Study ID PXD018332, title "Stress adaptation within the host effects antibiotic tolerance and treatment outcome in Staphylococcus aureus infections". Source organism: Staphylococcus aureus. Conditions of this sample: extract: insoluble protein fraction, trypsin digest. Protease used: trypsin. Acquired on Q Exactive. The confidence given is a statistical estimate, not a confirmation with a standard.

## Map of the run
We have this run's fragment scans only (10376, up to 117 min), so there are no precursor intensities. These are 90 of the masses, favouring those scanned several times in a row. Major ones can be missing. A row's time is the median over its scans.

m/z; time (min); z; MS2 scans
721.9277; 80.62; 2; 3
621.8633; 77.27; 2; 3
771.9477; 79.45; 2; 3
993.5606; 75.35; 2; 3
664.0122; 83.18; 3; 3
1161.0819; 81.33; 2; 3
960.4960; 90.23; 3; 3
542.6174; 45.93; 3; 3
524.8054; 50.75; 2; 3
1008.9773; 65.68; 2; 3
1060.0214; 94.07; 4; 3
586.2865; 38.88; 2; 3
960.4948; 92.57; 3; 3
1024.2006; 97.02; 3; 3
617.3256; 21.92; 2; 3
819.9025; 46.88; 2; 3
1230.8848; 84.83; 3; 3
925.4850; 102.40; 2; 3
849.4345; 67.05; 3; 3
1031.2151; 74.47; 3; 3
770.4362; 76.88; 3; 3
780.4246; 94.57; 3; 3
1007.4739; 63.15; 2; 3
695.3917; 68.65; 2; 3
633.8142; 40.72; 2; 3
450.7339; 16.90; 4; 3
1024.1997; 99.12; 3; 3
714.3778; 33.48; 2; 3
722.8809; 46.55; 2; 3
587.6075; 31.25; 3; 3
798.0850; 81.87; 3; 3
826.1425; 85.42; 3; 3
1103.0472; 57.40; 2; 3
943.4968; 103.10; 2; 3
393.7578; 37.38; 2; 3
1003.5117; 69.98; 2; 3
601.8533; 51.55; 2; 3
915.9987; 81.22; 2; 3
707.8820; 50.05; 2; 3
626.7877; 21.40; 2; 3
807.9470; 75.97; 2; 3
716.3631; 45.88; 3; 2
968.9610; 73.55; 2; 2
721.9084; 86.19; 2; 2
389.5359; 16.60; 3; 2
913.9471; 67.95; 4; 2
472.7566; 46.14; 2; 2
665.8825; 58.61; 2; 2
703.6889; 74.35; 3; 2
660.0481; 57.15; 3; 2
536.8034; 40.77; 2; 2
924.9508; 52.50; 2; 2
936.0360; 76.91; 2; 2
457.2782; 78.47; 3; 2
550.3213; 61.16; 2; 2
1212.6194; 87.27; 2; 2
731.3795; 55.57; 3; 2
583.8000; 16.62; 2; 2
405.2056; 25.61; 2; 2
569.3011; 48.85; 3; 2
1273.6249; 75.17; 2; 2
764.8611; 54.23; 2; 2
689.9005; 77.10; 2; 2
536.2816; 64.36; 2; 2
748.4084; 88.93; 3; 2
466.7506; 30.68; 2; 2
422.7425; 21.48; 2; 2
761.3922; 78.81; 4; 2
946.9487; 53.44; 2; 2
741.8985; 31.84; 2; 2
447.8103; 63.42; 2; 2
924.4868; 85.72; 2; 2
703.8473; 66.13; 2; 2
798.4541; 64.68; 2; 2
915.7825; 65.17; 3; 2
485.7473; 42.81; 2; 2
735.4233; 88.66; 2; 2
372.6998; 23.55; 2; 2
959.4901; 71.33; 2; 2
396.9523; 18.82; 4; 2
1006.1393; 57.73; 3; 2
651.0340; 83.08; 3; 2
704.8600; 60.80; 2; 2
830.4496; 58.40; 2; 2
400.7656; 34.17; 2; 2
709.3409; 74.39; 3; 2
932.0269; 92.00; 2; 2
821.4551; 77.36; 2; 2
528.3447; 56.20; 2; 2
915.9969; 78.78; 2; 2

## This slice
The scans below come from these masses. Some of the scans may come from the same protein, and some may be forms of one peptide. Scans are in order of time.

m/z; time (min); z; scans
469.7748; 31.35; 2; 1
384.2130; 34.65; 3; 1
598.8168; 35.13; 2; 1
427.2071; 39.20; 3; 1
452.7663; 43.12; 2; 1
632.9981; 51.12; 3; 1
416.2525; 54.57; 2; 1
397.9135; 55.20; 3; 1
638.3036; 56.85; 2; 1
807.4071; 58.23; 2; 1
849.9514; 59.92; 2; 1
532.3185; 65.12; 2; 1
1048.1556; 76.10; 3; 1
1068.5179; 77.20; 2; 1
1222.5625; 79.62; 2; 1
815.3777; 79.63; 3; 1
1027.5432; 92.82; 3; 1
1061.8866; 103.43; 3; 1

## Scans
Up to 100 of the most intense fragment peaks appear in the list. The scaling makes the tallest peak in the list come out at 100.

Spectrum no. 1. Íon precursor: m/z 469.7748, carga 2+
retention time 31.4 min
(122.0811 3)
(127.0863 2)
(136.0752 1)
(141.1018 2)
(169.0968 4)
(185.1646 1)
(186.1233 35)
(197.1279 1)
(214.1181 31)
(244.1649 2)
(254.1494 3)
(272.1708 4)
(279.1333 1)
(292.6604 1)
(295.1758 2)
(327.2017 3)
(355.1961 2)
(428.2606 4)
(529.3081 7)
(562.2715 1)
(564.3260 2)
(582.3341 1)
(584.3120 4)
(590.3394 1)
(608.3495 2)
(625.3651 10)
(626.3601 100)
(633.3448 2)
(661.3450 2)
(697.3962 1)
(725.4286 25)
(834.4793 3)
Best hit: NVVPTGVPR (0.99)
Protein: CDP-glycerol glycerophosphotransferase family protein (G0Y31_05435, A0A6G4N473)
Peak identities:
a2	186.1233
internal-VP	197.1279
b2	214.1181
internal-GVP	254.1494
y2	272.1708
b3-H2O	295.1758
internal-VPTG	355.1961
y4	428.2606
y5	529.3081
y6-H2O	608.3495
y6	626.3601
y7	725.4286

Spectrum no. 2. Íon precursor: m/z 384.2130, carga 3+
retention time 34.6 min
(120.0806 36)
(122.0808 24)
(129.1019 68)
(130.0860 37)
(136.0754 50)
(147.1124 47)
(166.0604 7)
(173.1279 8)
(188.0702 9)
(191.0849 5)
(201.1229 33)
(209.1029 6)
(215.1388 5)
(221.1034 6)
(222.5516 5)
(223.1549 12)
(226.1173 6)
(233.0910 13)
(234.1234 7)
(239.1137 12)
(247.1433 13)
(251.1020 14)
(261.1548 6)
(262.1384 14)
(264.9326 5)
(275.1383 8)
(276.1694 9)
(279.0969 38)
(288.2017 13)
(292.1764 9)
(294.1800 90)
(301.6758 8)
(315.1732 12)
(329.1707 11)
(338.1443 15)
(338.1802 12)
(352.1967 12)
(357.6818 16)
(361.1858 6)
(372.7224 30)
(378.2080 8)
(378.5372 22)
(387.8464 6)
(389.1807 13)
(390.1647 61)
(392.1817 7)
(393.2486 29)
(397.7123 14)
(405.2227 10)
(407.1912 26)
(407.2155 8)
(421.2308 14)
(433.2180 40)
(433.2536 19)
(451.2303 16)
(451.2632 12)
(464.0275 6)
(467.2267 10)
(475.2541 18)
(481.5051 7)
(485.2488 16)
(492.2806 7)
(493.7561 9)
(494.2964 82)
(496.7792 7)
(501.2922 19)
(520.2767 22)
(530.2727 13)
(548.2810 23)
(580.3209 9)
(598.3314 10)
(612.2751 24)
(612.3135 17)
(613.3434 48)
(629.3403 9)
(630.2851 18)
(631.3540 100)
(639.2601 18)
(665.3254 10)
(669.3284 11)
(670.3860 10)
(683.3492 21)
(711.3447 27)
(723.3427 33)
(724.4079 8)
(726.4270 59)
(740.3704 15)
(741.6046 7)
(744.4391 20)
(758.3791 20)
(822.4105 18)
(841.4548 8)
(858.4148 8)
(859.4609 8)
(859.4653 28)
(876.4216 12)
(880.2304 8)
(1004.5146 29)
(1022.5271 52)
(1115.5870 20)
Best hit: KYDIHTVFK (0.99)
Protein: CDP-glycerol glycerophosphotransferase family protein (G0Y31_05435, A0A6G4N473)
Peak identities:
immonium F	120.0806
y1-H2O	129.1019
y1-NH3	130.0860
immonium Y	136.0754
y1	147.1124
internal-TV-CO	173.1279
internal-TV	201.1229
internal-HT-H2O	221.1034
internal-HT	239.1137
internal-VF	247.1433
internal-YD-CO	251.1020
b2-NH3	275.1383
y2-H2O	276.1694
internal-YD	279.0969
y2	294.1800
b5^2	329.1707
internal-HTV	338.1802
internal-IHT	352.1967
y6^2	372.7224
prec-H2O^3	378.2080
prec-NH3^3	378.5372
b3-H2O	389.1807
b3-NH3	390.1647
internal-YDI	392.1817
y3	393.2486
b3	407.1912
y7-H2O^2	421.2308
internal-IHTV	451.2632
internal-DIHT	467.2267
internal-HTVF	485.2488
a4	492.2806
b8-H2O^2	493.7561
y4	494.2964
b4	520.2767
y5-H2O	613.3434
y5	631.3540
y6-H2O	726.4270
b6-H2O	740.3704
y6	744.4391
b6	758.3791
y7-H2O	841.4548
y7	859.4653
b8	1004.5146
y8	1022.5271

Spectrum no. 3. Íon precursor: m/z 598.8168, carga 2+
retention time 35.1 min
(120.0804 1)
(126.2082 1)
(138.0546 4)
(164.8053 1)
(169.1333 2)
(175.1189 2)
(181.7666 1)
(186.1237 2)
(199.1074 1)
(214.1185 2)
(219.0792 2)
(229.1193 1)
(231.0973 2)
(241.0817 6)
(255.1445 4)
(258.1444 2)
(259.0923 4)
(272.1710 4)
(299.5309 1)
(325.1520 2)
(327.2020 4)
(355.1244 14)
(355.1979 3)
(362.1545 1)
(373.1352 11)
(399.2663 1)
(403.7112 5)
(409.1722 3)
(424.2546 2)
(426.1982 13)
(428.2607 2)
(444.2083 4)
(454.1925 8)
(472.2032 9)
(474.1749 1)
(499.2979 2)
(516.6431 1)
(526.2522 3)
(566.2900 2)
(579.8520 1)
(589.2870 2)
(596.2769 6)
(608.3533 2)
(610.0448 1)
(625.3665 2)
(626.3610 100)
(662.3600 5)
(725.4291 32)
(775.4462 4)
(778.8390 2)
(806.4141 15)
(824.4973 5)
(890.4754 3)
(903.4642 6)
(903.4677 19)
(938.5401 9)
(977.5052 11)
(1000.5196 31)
Compared with scan 1, the neutral mass is about 258.08 Da heavier. Shared peaks include that scan's y2, y4, y6 and y7. Moved by the same mass: scan 1's b2 to 472.2032 (b4 here).
Best hit: EENVVPTGVPR (0.99)
Protein: a variant or close relative of CDP-glycerol glycerophosphotransferase family protein (G0Y31_05435, A0A6G4N473)
Peak identities:
y1	175.1189
internal-NV-CO	186.1237
internal-PT	199.1074
internal-NV	214.1185
a2	231.0973
b2-H2O	241.0817
y2-NH3	255.1445
internal-TGV	258.1444
b2	259.0923
y2	272.1710
b3-H2O	355.1244
internal-VPTG	355.1979
b3	373.1352
y4	428.2607
a4	444.2083
b4-H2O	454.1925
b4	472.2032
y6-H2O	608.3533
y6	626.3610
y7	725.4291
y8	824.4973
y9	938.5401

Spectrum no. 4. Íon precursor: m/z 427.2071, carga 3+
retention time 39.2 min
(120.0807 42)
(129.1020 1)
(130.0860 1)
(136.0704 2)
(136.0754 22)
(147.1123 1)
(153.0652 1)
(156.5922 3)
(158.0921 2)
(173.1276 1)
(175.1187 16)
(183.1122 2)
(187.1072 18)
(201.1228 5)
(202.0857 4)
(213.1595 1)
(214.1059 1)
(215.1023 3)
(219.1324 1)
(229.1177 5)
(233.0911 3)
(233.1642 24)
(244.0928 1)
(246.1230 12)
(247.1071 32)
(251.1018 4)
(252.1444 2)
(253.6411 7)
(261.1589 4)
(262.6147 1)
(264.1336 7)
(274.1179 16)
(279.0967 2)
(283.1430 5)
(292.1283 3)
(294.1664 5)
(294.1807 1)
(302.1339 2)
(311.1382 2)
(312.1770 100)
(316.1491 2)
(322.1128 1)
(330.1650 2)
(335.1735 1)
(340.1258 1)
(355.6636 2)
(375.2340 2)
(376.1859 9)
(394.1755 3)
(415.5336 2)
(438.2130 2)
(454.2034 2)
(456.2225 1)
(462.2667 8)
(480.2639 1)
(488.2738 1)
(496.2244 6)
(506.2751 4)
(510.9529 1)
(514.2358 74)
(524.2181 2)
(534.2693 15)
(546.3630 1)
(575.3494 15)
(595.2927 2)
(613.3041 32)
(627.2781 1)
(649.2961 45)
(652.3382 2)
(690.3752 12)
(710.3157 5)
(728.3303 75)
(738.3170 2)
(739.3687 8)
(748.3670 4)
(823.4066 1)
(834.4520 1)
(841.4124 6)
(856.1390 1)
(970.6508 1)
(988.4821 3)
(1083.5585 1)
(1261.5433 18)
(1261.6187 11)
Best hit: QYFIDVSDHR (0.99)
Protein: a variant or close relative of CDP-glycerol glycerophosphotransferase family protein (G0Y31_05435, A0A6G4N473)
Peak identities:
immonium F	120.0807
immonium Y	136.0754
y2^2	156.5922
y1-NH3	158.0921
y1	175.1187
internal-VS	187.1072
internal-ID-CO	201.1228
y3^2	214.1059
internal-DV	215.1023
internal-ID	229.1177
internal-FI-CO	233.1642
internal-FI	261.1589
a2	264.1336
b2-H2O	274.1179
internal-YF-CO	283.1430
b2	292.1283
y2-H2O	294.1664
internal-DVS	302.1339
internal-YF	311.1382
y2	312.1770
internal-SDH-H2O	322.1128
y8^3	330.1650
internal-SDH	340.1258
y6-H2O^2	355.6636
internal-FID	376.1859
y4-H2O	496.2244
y4	514.2358
b4-H2O	534.2693
y5-H2O	595.2927
y5	613.3041
b5-H2O	649.2961
y6-H2O	710.3157
y6	728.3303
b6-H2O	748.3670
y7-H2O	823.4066
y7	841.4124
y8	988.4821

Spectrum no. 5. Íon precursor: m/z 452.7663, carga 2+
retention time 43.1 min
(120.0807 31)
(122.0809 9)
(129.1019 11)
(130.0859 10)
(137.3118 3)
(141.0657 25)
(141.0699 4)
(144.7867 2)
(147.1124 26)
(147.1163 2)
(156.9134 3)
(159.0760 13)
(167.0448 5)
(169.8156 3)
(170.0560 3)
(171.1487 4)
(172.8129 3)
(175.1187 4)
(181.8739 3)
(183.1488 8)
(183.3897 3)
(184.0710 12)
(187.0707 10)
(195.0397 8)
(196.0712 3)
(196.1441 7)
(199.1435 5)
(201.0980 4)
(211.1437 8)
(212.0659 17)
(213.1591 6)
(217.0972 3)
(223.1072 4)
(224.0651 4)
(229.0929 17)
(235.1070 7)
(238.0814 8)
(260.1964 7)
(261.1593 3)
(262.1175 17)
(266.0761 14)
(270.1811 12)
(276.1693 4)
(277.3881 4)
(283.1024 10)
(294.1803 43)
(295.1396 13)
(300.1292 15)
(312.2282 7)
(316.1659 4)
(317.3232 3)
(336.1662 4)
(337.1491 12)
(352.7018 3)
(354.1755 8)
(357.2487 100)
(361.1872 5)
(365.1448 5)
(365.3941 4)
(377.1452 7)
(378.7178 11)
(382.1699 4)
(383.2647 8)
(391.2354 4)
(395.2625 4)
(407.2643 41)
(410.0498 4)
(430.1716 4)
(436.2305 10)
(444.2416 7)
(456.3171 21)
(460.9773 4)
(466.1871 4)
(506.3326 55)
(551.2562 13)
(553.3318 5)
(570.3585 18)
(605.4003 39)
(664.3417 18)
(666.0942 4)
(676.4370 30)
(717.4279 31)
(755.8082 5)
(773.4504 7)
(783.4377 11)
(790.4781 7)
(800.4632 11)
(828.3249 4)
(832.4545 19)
Best hit: NNAVVLFK (0.99)
Protein: CDP-glycerol glycerophosphotransferase family protein (G0Y31_05435, A0A6G4N473)
Peak identities:
immonium F	120.0807
y1-H2O	129.1019
y1-NH3	130.0859
y1	147.1124
a2	201.0980
b2-NH3	212.0659
b2	229.0929
internal-AVV	270.1811
y2-H2O	276.1693
b3-NH3	283.1024
y2	294.1803
b3	300.1292
internal-VVL	312.2282
b4-NH3	382.1699
internal-AVVL	383.2647
y3	407.2643
y4	506.3326
y5	605.4003
y6	676.4370
y7-NH3	773.4504
y7	790.4781
Likely co-fragmented peptide: ADFNVPLK/2 at m/z 452.25, with b2 187.0707, y2 260.1964, y3 357.2487, y4 456.3171, y5 570.3585, y6 717.4279, y7 832.4545

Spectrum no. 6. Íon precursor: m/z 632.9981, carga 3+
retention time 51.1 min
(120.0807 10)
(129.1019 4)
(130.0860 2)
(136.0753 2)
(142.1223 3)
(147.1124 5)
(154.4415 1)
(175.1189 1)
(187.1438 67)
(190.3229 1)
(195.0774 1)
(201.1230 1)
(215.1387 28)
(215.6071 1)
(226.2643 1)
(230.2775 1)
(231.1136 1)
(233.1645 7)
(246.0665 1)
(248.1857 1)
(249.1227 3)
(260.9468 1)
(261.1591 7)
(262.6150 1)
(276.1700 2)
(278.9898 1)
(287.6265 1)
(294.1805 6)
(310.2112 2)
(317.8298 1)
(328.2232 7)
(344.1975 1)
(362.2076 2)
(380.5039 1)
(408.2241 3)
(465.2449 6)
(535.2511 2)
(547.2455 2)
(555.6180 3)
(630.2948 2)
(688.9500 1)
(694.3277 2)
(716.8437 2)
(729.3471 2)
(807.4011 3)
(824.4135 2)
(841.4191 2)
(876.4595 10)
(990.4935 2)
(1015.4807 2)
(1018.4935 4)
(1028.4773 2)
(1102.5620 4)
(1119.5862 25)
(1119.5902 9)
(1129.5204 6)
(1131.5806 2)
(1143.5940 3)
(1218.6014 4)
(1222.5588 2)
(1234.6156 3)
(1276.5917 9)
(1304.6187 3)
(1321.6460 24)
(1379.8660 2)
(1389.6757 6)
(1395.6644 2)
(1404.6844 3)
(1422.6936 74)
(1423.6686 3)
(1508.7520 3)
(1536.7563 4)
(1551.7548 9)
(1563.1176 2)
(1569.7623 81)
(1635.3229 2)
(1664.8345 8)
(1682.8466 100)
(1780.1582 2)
Best hit: TILFTSDSRPNLSGNFK (0.99)
Protein: a variant or close relative of CDP-glycerol glycerophosphotransferase family protein (G0Y31_05435, A0A6G4N473)
Peak identities:
immonium F	120.0807
y1-H2O	129.1019
y1-NH3	130.0860
y1	147.1124
a2	187.1438
internal-LS	201.1230
b2	215.1387
internal-FT-H2O	231.1136
internal-LF-CO	233.1645
internal-FT	249.1227
internal-LF	261.1591
y2-H2O	276.1700
y2	294.1805
b3-H2O	310.2112
b3	328.2232
internal-LFT-H2O	344.1975
internal-LFT	362.2076
y3	408.2241
y4	465.2449
y5-NH3	535.2511
y8	876.4595
y10-NH3	1102.5620
y10	1119.5902
y11	1234.6156
y12-NH3	1304.6187
y12	1321.6460
y13-H2O	1404.6844
y13	1422.6936
y14-H2O	1551.7548
y14	1569.7623
y15-H2O	1664.8345
y15	1682.8466

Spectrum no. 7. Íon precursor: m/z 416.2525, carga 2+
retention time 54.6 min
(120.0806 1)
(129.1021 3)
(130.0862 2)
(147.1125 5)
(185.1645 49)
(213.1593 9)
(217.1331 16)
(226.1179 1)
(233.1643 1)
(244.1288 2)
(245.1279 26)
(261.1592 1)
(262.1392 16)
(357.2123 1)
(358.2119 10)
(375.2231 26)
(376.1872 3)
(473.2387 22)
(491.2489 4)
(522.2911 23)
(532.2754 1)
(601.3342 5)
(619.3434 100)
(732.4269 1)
Best hit: VIPFLDK (0.99)
Protein: CDP-glycerol glycerophosphotransferase family protein (G0Y31_05435, A0A6G4N473)
Peak identities:
immonium F	120.0806
y1-H2O	129.1021
y1-NH3	130.0862
y1	147.1125
a2	185.1645
b2	213.1593
internal-PF-CO	217.1331
internal-FL-CO	233.1643
y2-H2O	244.1288
internal-PF	245.1279
internal-FL	261.1592
y2	262.1392
y3-H2O	357.2123
internal-IPF	358.2119
y3	375.2231
internal-FLD	376.1872
internal-PFLD	473.2387
y4	522.2911
y5-H2O	601.3342
y5	619.3434
y6	732.4269

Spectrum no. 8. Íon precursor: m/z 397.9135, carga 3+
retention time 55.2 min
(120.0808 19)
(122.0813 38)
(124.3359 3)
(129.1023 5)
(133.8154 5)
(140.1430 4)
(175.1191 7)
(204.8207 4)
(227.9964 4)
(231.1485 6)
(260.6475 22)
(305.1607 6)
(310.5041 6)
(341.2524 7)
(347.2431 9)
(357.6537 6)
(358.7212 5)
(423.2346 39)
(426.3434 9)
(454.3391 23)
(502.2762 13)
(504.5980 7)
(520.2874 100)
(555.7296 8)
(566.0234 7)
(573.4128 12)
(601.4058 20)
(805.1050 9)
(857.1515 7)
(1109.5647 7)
Best hit: KVILFAPTFR (0.99)
Protein: CDP-glycerol glycerophosphotransferase family protein (G0Y31_05435, A0A6G4N473)
Peak identities:
immonium F	120.0808
y1	175.1191
y4^2	260.6475
y2-NH3	305.1607
b3	341.2524
y3	423.2346
a4	426.3434
b4	454.3391
y4-H2O	502.2762
y4	520.2874
a5	573.4128
b5	601.4058

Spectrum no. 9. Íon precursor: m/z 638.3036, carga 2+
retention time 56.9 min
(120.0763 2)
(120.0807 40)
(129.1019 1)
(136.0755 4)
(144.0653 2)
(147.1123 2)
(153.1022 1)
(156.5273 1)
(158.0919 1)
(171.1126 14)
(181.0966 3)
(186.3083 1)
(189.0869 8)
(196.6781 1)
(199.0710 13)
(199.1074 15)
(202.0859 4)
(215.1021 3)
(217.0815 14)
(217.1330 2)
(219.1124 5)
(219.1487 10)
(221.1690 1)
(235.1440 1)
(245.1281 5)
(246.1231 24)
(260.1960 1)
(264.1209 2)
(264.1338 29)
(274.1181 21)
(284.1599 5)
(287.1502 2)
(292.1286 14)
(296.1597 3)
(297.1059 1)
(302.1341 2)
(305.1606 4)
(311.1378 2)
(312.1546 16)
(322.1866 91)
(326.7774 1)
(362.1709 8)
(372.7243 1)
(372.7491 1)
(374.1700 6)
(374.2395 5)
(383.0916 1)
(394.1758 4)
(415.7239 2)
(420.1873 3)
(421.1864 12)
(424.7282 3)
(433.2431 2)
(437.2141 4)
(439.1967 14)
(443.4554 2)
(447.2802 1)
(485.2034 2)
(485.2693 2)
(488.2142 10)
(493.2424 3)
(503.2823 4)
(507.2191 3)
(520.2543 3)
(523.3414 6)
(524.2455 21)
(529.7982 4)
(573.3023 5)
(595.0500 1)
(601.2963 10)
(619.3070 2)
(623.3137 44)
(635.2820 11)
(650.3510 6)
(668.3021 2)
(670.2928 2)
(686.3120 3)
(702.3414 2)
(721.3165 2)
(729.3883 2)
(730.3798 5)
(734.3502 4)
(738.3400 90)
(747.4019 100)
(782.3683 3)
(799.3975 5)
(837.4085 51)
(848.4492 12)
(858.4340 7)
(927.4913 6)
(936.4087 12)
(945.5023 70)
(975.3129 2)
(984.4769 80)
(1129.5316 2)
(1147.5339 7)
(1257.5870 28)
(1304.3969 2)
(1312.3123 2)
Best hit: QYFVDVSDFR (0.99)
Protein: CDP-glycerol glycerophosphotransferase family protein (G0Y31_05435, A0A6G4N473)
Peak identities:
immonium F	120.0807
immonium Y	136.0755
y1-NH3	158.0919
internal-VD	215.1021
a2	264.1338
b2-H2O	274.1181
b2	292.1286
internal-DVS	302.1341
y2-NH3	305.1606
internal-YF	311.1378
y2	322.1866
internal-FVD	362.1709
y3-NH3	420.1873
b3-H2O	421.1864
y3	437.2141
b3	439.1967
y4-NH3	507.2191
b4-H2O	520.2543
y4	524.2455
y5	623.3137
b5-H2O	635.2820
y6-NH3	721.3165
b6-H2O	734.3502
y6	738.3400
y7	837.4085
b8-H2O	936.4087
y8	984.4769
y9-H2O	1129.5316
y9	1147.5339
Likely co-fragmented peptide: DTLPTPFENIK/2 at m/z 637.84, with y1 147.1123, b2 217.0815, y2 260.1960, y3 374.2395, y4 503.2823, y5 650.3510, y6 747.4019, y7 848.4492, y8 945.5023

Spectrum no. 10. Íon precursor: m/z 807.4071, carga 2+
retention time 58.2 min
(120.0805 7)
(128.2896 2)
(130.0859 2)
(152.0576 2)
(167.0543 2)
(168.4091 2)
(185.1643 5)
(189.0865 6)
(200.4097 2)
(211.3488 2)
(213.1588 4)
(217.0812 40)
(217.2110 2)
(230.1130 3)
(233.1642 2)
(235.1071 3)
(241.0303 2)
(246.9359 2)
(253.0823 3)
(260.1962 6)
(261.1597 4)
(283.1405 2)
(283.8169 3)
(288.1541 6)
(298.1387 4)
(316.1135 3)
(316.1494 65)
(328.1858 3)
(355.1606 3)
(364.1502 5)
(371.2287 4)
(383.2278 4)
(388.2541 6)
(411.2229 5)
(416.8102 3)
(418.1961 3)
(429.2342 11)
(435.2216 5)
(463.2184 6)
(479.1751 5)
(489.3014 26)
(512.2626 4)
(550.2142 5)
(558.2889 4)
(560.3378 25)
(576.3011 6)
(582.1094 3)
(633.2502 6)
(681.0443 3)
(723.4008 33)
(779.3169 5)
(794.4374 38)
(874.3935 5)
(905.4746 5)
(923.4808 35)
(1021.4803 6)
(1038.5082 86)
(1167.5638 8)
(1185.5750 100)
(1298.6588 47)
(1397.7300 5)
Best hit: TDVLFDEAYATQIK (0.99)
Protein: CDP-glycerol glycerophosphotransferase family protein (G0Y31_05435, A0A6G4N473)
Peak identities:
immonium F	120.0805
y1-NH3	130.0859
internal-VL-CO	185.1643
a2	189.0865
internal-VL	213.1588
b2	217.0812
internal-TQ	230.1130
internal-LF-CO	233.1642
internal-AY	235.1071
y2	260.1962
internal-LF	261.1597
a3	288.1541
b3-H2O	298.1387
internal-DEA	316.1135
b3	316.1494
internal-DVL	328.1858
internal-EAY	364.1502
y3-NH3	371.2287
y3	388.2541
b4-H2O	411.2229
b4	429.2342
internal-DEAY	479.1751
y4	489.3014
b5-H2O	558.2889
y5	560.3378
b5	576.3011
y6	723.4008
y7	794.4374
y8-H2O	905.4746
y8	923.4808
y9-NH3	1021.4803
y9	1038.5082
y10-H2O	1167.5638
y10	1185.5750
y11	1298.6588
y12	1397.7300

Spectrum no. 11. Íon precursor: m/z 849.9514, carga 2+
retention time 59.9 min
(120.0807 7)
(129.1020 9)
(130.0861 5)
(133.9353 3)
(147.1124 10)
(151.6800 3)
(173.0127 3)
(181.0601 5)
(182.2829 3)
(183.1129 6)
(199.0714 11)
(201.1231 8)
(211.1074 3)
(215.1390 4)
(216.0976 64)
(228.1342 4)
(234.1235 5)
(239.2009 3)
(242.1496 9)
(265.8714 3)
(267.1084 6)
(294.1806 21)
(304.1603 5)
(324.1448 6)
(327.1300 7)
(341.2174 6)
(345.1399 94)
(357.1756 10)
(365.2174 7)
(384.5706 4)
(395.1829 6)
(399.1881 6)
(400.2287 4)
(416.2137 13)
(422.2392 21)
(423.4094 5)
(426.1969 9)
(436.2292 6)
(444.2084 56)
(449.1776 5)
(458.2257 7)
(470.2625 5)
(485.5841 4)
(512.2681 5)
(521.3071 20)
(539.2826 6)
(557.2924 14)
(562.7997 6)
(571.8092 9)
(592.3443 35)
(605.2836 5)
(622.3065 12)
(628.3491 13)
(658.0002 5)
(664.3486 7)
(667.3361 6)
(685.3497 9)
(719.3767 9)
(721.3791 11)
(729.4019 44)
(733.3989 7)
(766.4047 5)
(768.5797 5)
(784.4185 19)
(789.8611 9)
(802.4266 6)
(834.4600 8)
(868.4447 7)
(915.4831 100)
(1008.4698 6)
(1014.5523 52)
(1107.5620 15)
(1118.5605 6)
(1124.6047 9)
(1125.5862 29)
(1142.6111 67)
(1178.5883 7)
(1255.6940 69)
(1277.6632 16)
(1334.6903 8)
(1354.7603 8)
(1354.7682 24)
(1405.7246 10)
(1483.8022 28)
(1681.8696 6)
Best hit: SQEVIQVWHAVGAFK (0.99)
Protein: CDP-glycerol glycerophosphotransferase family protein (G0Y31_05435, A0A6G4N473)
Peak identities:
immonium F	120.0807
y1-H2O	129.1020
y1-NH3	130.0861
y1	147.1124
b2-NH3	199.0714
b2	216.0976
internal-QV	228.1342
internal-IQ	242.1496
y2	294.1806
internal-WH	324.1448
b3-H2O	327.1300
internal-VIQ	341.2174
b3	345.1399
internal-QEV	357.1756
y3	365.2174
internal-WHA	395.1829
a4	416.2137
y4	422.2392
b4-H2O	426.1969
b4	444.2084
internal-QEVI	470.2625
y5	521.3071
b5-H2O	539.2826
b5	557.2924
y10^2	571.8092
y6	592.3443
y11^2	628.3491
b6-H2O	667.3361
b6	685.3497
y7	729.4019
y13-H2O^2	733.3989
b7-H2O	766.4047
b7	784.4185
y8	915.4831
y9	1014.5523
b9	1107.5620
y10-NH3	1125.5862
y10	1142.6111
b10	1178.5883
y11	1255.6940
b11	1277.6632
b12	1334.6903
y12	1354.7603
b13	1405.7246
y13	1483.8022

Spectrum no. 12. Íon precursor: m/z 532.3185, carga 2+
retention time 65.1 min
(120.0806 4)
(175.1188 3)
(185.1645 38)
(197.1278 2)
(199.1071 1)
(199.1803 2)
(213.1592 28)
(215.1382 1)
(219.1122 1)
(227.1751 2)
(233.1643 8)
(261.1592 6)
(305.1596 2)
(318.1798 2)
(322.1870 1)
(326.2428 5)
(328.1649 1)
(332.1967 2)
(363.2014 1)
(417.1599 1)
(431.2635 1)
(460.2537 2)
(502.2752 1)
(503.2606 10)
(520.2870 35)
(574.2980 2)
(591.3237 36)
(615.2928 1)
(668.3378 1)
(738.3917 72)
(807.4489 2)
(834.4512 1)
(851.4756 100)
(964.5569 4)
Compared with scan 8, the neutral mass is about 128.10 Da lighter. The peaks in common include that scan's y1 and y4. Shifted by that mass: scan 8's b3 to 213.1592 (b2 here), b4 to 326.2428 (b3 here).
Best hit: VILFAPTFR (0.99)
Protein: CDP-glycerol glycerophosphotransferase family protein (G0Y31_05435, A0A6G4N473)
Peak identities:
immonium F	120.0806
y1	175.1188
a2	185.1645
internal-PT	199.1071
internal-IL-CO	199.1803
b2	213.1592
internal-FA	219.1122
internal-IL	227.1751
internal-LF-CO	233.1643
internal-LF	261.1592
y2-NH3	305.1596
y2	322.1870
b3	326.2428
internal-LFA	332.1967
y4-H2O	502.2752
y4-NH3	503.2606
y4	520.2870
y5-NH3	574.2980
y5	591.3237
y6	738.3917
y7-NH3	834.4512
y7	851.4756
y8	964.5569

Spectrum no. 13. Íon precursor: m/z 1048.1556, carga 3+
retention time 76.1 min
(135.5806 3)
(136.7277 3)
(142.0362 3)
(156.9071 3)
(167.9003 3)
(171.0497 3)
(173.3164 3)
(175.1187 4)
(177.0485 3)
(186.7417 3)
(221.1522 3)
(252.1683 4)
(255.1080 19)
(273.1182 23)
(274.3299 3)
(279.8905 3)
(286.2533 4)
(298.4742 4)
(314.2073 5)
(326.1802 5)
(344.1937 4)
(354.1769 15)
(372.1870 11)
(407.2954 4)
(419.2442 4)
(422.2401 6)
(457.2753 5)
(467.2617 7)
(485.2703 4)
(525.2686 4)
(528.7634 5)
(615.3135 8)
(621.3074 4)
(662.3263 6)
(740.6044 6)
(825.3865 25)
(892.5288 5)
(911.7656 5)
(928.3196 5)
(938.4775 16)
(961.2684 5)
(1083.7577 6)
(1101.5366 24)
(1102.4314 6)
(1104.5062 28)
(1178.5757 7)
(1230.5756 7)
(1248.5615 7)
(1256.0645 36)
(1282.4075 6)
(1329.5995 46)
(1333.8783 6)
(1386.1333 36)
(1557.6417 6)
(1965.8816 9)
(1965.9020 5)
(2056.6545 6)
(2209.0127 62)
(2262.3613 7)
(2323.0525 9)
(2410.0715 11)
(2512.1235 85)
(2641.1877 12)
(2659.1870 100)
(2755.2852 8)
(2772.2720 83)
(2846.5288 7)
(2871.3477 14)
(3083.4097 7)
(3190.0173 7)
Best hit: GNTVLFTSDSRPTMSGNFEYIYNEMLR (0.99)
Protein: CDP-glycerol glycerophosphotransferase family protein (G0Y31_05435, A0A6G4N473)
Peak identities:
y1	175.1187
b3-H2O	255.1080
b3	273.1182
internal-TVL	314.2073
a4	344.1937
b4-H2O	354.1769
b4	372.1870
y3	419.2442
a5	457.2753
b5-H2O	467.2617
b5	485.2703
b6-NH3	615.3135
y5	662.3263
y6	825.3865
y7	938.4775
y8	1101.5366
y18^2	1104.5062
b11	1178.5757
y9	1230.5756
y21^2	1256.0645
y22^2	1329.5995
y23^2	1386.1333
y19	2323.0525
y20	2410.0715

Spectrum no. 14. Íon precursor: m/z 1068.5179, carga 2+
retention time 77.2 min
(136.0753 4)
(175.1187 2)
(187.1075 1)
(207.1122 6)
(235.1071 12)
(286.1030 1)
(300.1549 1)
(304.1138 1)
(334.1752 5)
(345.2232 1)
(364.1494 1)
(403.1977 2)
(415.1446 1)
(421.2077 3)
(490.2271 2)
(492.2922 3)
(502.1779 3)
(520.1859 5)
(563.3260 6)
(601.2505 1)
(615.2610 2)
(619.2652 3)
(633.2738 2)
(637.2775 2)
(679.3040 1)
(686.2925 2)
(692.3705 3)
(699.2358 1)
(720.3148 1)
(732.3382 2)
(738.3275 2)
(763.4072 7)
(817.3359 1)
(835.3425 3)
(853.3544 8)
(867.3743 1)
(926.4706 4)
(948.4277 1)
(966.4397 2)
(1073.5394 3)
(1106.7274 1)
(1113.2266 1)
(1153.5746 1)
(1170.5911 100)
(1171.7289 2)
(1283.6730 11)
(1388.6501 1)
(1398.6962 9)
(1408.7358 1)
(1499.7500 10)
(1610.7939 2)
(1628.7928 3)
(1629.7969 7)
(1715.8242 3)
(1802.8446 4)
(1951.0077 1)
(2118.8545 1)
Best hit: AYVSSETDIPFYAEAFGIR (0.99)
Protein: a variant or close relative of CDP-glycerol glycerophosphotransferase family protein (G0Y31_05435, A0A6G4N473)
Peak identities:
immonium Y	136.0753
y1	175.1187
internal-VS	187.1075
a2	207.1122
b2	235.1071
internal-SSE-H2O	286.1030
internal-SSE	304.1138
b3	334.1752
y3	345.2232
internal-YAE	364.1494
b4-H2O	403.1977
b4	421.2077
b5-H2O	490.2271
y4	492.2922
y5	563.3260
b6-H2O	619.2652
b6	637.2775
internal-PFYAEA	679.3040
y6	692.3705
b7-H2O	720.3148
b7	738.3275
y7	763.4072
b8-H2O	835.3425
b8	853.3544
y8	926.4706
b9-H2O	948.4277
b9	966.4397
y9	1073.5394
y10-NH3	1153.5746
y10	1170.5911
y11	1283.6730
y12	1398.6962
y13	1499.7500
y14-H2O	1610.7939
y14	1628.7928
y15	1715.8242
y16	1802.8446

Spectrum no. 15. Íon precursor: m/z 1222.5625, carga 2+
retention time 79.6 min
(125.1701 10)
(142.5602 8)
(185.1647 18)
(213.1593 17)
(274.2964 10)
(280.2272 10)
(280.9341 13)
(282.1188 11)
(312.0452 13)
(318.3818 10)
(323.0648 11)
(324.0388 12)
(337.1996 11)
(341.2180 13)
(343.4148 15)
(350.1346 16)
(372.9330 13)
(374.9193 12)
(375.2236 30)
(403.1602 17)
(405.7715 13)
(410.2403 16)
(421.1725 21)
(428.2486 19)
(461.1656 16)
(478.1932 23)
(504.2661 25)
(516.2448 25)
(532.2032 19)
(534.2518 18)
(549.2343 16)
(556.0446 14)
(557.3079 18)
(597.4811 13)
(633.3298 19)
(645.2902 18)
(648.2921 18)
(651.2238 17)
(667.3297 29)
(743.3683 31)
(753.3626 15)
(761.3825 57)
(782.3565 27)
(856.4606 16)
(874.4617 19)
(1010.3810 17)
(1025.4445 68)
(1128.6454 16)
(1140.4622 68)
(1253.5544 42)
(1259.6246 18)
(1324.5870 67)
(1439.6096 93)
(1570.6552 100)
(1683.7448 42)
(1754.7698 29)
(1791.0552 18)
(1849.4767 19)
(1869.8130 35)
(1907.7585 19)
Best hit: IVQSFDALMDALDNEDYEVEK (0.99)
Protein: a variant or close relative of CDP-glycerol glycerophosphotransferase family protein (G0Y31_05435, A0A6G4N473)
Peak identities:
a2	185.1647
b2	213.1593
b3	341.2180
internal-SFD	350.1346
y3	375.2236
b4-H2O	410.2403
internal-SFDA	421.1725
b4	428.2486
internal-QSFD	478.1932
y4	504.2661
b5-H2O	557.3079
y5	667.3297
b7-H2O	743.3683
b7	761.3825
y6	782.3565
b8-H2O	856.4606
b8	874.4617
y8	1025.4445
y9	1140.4622
y10	1253.5544
y11	1324.5870
y12	1439.6096
y13	1570.6552
y14	1683.7448
y15	1754.7698
y16	1869.8130

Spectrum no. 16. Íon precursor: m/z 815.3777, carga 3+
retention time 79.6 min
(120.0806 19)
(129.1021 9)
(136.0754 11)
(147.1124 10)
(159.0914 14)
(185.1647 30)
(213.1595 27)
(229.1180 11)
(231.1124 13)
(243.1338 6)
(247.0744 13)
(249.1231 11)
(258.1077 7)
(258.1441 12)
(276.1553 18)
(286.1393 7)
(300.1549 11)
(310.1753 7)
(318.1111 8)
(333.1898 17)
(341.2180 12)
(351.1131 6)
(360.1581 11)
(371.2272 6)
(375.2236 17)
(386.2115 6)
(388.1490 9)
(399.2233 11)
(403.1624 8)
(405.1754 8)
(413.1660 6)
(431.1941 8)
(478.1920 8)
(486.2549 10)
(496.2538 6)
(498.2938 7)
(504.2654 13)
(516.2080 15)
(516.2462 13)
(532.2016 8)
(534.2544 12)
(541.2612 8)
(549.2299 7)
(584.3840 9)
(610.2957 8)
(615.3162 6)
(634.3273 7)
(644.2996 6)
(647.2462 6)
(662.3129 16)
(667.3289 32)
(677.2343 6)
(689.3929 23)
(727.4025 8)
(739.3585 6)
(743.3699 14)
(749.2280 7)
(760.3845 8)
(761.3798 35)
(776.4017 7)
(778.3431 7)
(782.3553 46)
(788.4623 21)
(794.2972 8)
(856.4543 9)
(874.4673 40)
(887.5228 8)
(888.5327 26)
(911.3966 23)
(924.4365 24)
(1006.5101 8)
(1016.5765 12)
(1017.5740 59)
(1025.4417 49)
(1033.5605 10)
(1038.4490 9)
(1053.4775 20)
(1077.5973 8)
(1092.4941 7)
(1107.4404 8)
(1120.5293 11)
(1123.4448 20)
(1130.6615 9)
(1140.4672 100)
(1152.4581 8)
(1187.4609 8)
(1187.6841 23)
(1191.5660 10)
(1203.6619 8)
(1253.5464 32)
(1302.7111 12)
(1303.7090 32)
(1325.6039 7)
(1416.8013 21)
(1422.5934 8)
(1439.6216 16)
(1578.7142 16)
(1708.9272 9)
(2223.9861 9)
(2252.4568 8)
The same neutral mass as scan 15, in a different charge state and at about the same time. Recurring here: scan 15's y3, y4, y5, y6, y8, y9, y10 and y12.
Best hit: IVQSFDALMDALDNEDYEVEK (0.99)
Protein: a variant or close relative of CDP-glycerol glycerophosphotransferase family protein (G0Y31_05435, A0A6G4N473)
Peak identities:
immonium F	120.0806
y1-H2O	129.1021
immonium Y	136.0754
y1	147.1124
a2	185.1647
b2	213.1595
internal-LD	229.1180
internal-MD	247.0744
y2-H2O	258.1441
y2	276.1553
internal-DAL	300.1549
internal-MDA	318.1111
b3	341.2180
internal-LMD	360.1581
y3	375.2236
internal-DALM	431.1941
internal-QSFD	478.1920
y4-H2O	486.2549
y4	504.2654
y5	667.3289
b7-H2O	743.3699
b7	761.3798
y6	782.3553
b8-H2O	856.4543
b8	874.4673
y7	911.3966
y8	1025.4417
b10	1120.5293
y9-NH3	1123.4448
y9	1140.4672
b11	1191.5660
y10	1253.5464
y12-NH3	1422.5934
y12	1439.6216
Likely co-fragmented peptide: LVLDGIEVVGSLVGTR/2 at m/z 813.98, with y3 333.1898, b5 498.2938, y7 689.3929, y8 788.4623, y10 1016.5765

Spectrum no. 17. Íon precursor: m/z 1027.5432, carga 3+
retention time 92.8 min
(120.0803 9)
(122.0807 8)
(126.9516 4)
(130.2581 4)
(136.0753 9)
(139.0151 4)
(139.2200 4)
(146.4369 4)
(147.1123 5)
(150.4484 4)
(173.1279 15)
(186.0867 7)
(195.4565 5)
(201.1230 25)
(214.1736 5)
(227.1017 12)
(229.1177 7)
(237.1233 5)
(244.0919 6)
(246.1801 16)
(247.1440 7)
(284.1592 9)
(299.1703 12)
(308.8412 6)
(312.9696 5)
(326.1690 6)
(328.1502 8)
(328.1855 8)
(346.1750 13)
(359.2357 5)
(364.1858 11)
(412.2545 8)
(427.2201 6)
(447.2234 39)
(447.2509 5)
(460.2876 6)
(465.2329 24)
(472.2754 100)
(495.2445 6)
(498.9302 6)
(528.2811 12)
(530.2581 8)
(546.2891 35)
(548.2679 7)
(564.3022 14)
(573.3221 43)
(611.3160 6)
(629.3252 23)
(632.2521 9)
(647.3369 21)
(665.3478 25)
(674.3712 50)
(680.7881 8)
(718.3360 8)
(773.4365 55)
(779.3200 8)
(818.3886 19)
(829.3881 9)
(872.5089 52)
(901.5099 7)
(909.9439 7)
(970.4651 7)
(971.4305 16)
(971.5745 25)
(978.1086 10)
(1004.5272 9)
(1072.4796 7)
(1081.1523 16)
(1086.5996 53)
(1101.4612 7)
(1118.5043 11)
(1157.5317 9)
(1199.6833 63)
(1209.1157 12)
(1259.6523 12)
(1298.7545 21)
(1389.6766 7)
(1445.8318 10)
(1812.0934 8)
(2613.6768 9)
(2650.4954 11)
Best hit: TVYTVTPEISSDVNEFVLDVVVTTPEVK (0.99)
Protein: CDP-glycerol glycerophosphotransferase family protein (G0Y31_05435, A0A6G4N473)
Peak identities:
immonium F	120.0803
immonium Y	136.0753
y1	147.1123
a2	173.1279
b2	201.1230
internal-PE	227.1017
internal-LD	229.1177
internal-NE	244.0919
y2	246.1801
internal-FV	247.1440
internal-PEV	326.1690
internal-TPE	328.1502
internal-VLD	328.1855
b3-H2O	346.1750
b3	364.1858
internal-VTPE	427.2201
b4-H2O	447.2234
b4	465.2329
y4	472.2754
b5-H2O	546.2891
b5	564.3022
y5	573.3221
b6-H2O	647.3369
b6	665.3478
y6	674.3712
y7	773.4365
y8	872.5089
y9	971.5745
b9	1004.5272
y10	1086.5996
y11	1199.6833
y12	1298.7545
y13	1445.8318

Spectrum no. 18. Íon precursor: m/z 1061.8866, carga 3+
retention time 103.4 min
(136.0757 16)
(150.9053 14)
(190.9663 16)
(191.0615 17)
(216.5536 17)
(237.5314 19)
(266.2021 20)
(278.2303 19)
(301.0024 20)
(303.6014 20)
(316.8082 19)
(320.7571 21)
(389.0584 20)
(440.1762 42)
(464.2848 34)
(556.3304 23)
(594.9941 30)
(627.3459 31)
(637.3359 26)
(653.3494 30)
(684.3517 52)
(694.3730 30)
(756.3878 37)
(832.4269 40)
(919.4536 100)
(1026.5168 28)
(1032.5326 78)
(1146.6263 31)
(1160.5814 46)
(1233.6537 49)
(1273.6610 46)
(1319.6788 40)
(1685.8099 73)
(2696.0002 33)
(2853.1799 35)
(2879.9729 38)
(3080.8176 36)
Best hit: EVNDILFITDLLISDYSSLIYEYAVFK (0.90)
Protein: CDP-glycerol glycerophosphotransferase family protein (G0Y31_05435, A0A6G4N473)
Peak identities:
immonium Y	136.0757
b4-H2O	440.1762
y4	464.2848
y5	627.3459
b6	684.3517
y6	756.3878
y7	919.4536
y8	1032.5326
b10	1160.5814
b11	1273.6610
y11	1319.6788

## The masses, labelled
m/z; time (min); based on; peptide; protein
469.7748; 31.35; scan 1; NVVPTGVPR; CDP-glycerol glycerophosphotransferase family protein (A0A6G4N473)
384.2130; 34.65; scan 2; KYDIHTVFK; CDP-glycerol glycerophosphotransferase family protein (A0A6G4N473)
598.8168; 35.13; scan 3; EENVVPTGVPR; a variant or close relative of CDP-glycerol glycerophosphotransferase family protein (A0A6G4N473)
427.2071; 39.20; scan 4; QYFIDVSDHR; a variant or close relative of CDP-glycerol glycerophosphotransferase family protein (A0A6G4N473)
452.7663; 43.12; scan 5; NNAVVLFK; CDP-glycerol glycerophosphotransferase family protein (A0A6G4N473)
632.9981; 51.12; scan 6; TILFTSDSRPNLSGNFK; a variant or close relative of CDP-glycerol glycerophosphotransferase family protein (A0A6G4N473)
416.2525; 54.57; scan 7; VIPFLDK; CDP-glycerol glycerophosphotransferase family protein (A0A6G4N473)
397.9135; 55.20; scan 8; KVILFAPTFR; CDP-glycerol glycerophosphotransferase family protein (A0A6G4N473)
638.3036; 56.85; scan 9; QYFVDVSDFR; CDP-glycerol glycerophosphotransferase family protein (A0A6G4N473)
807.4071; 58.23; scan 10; TDVLFDEAYATQIK; CDP-glycerol glycerophosphotransferase family protein (A0A6G4N473)
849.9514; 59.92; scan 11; SQEVIQVWHAVGAFK; CDP-glycerol glycerophosphotransferase family protein (A0A6G4N473)
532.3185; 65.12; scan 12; VILFAPTFR; CDP-glycerol glycerophosphotransferase family protein (A0A6G4N473)
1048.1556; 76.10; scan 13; GNTVLFTSDSRPTMSGNFEYIYNEMLR; CDP-glycerol glycerophosphotransferase family protein (A0A6G4N473)
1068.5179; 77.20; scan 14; AYVSSETDIPFYAEAFGIR; a variant or close relative of CDP-glycerol glycerophosphotransferase family protein (A0A6G4N473)
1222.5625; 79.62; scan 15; IVQSFDALMDALDNEDYEVEK; a variant or close relative of CDP-glycerol glycerophosphotransferase family protein (A0A6G4N473)
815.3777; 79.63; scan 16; IVQSFDALMDALDNEDYEVEK; a variant or close relative of CDP-glycerol glycerophosphotransferase family protein (A0A6G4N473)
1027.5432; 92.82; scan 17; TVYTVTPEISSDVNEFVLDVVVTTPEVK; CDP-glycerol glycerophosphotransferase family protein (A0A6G4N473)
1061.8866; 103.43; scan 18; EVNDILFITDLLISDYSSLIYEYAVFK; CDP-glycerol glycerophosphotransferase family protein (A0A6G4N473)

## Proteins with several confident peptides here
- Scans 1, 2, 3, 4, 5, 6, 7, 8, 9, 10, 11, 12, 13, 14, 15, 16, 17 and 18: 17 peptides of CDP-glycerol glycerophosphotransferase family protein (G0Y31_05435, A0A6G4N473) or of its close relatives.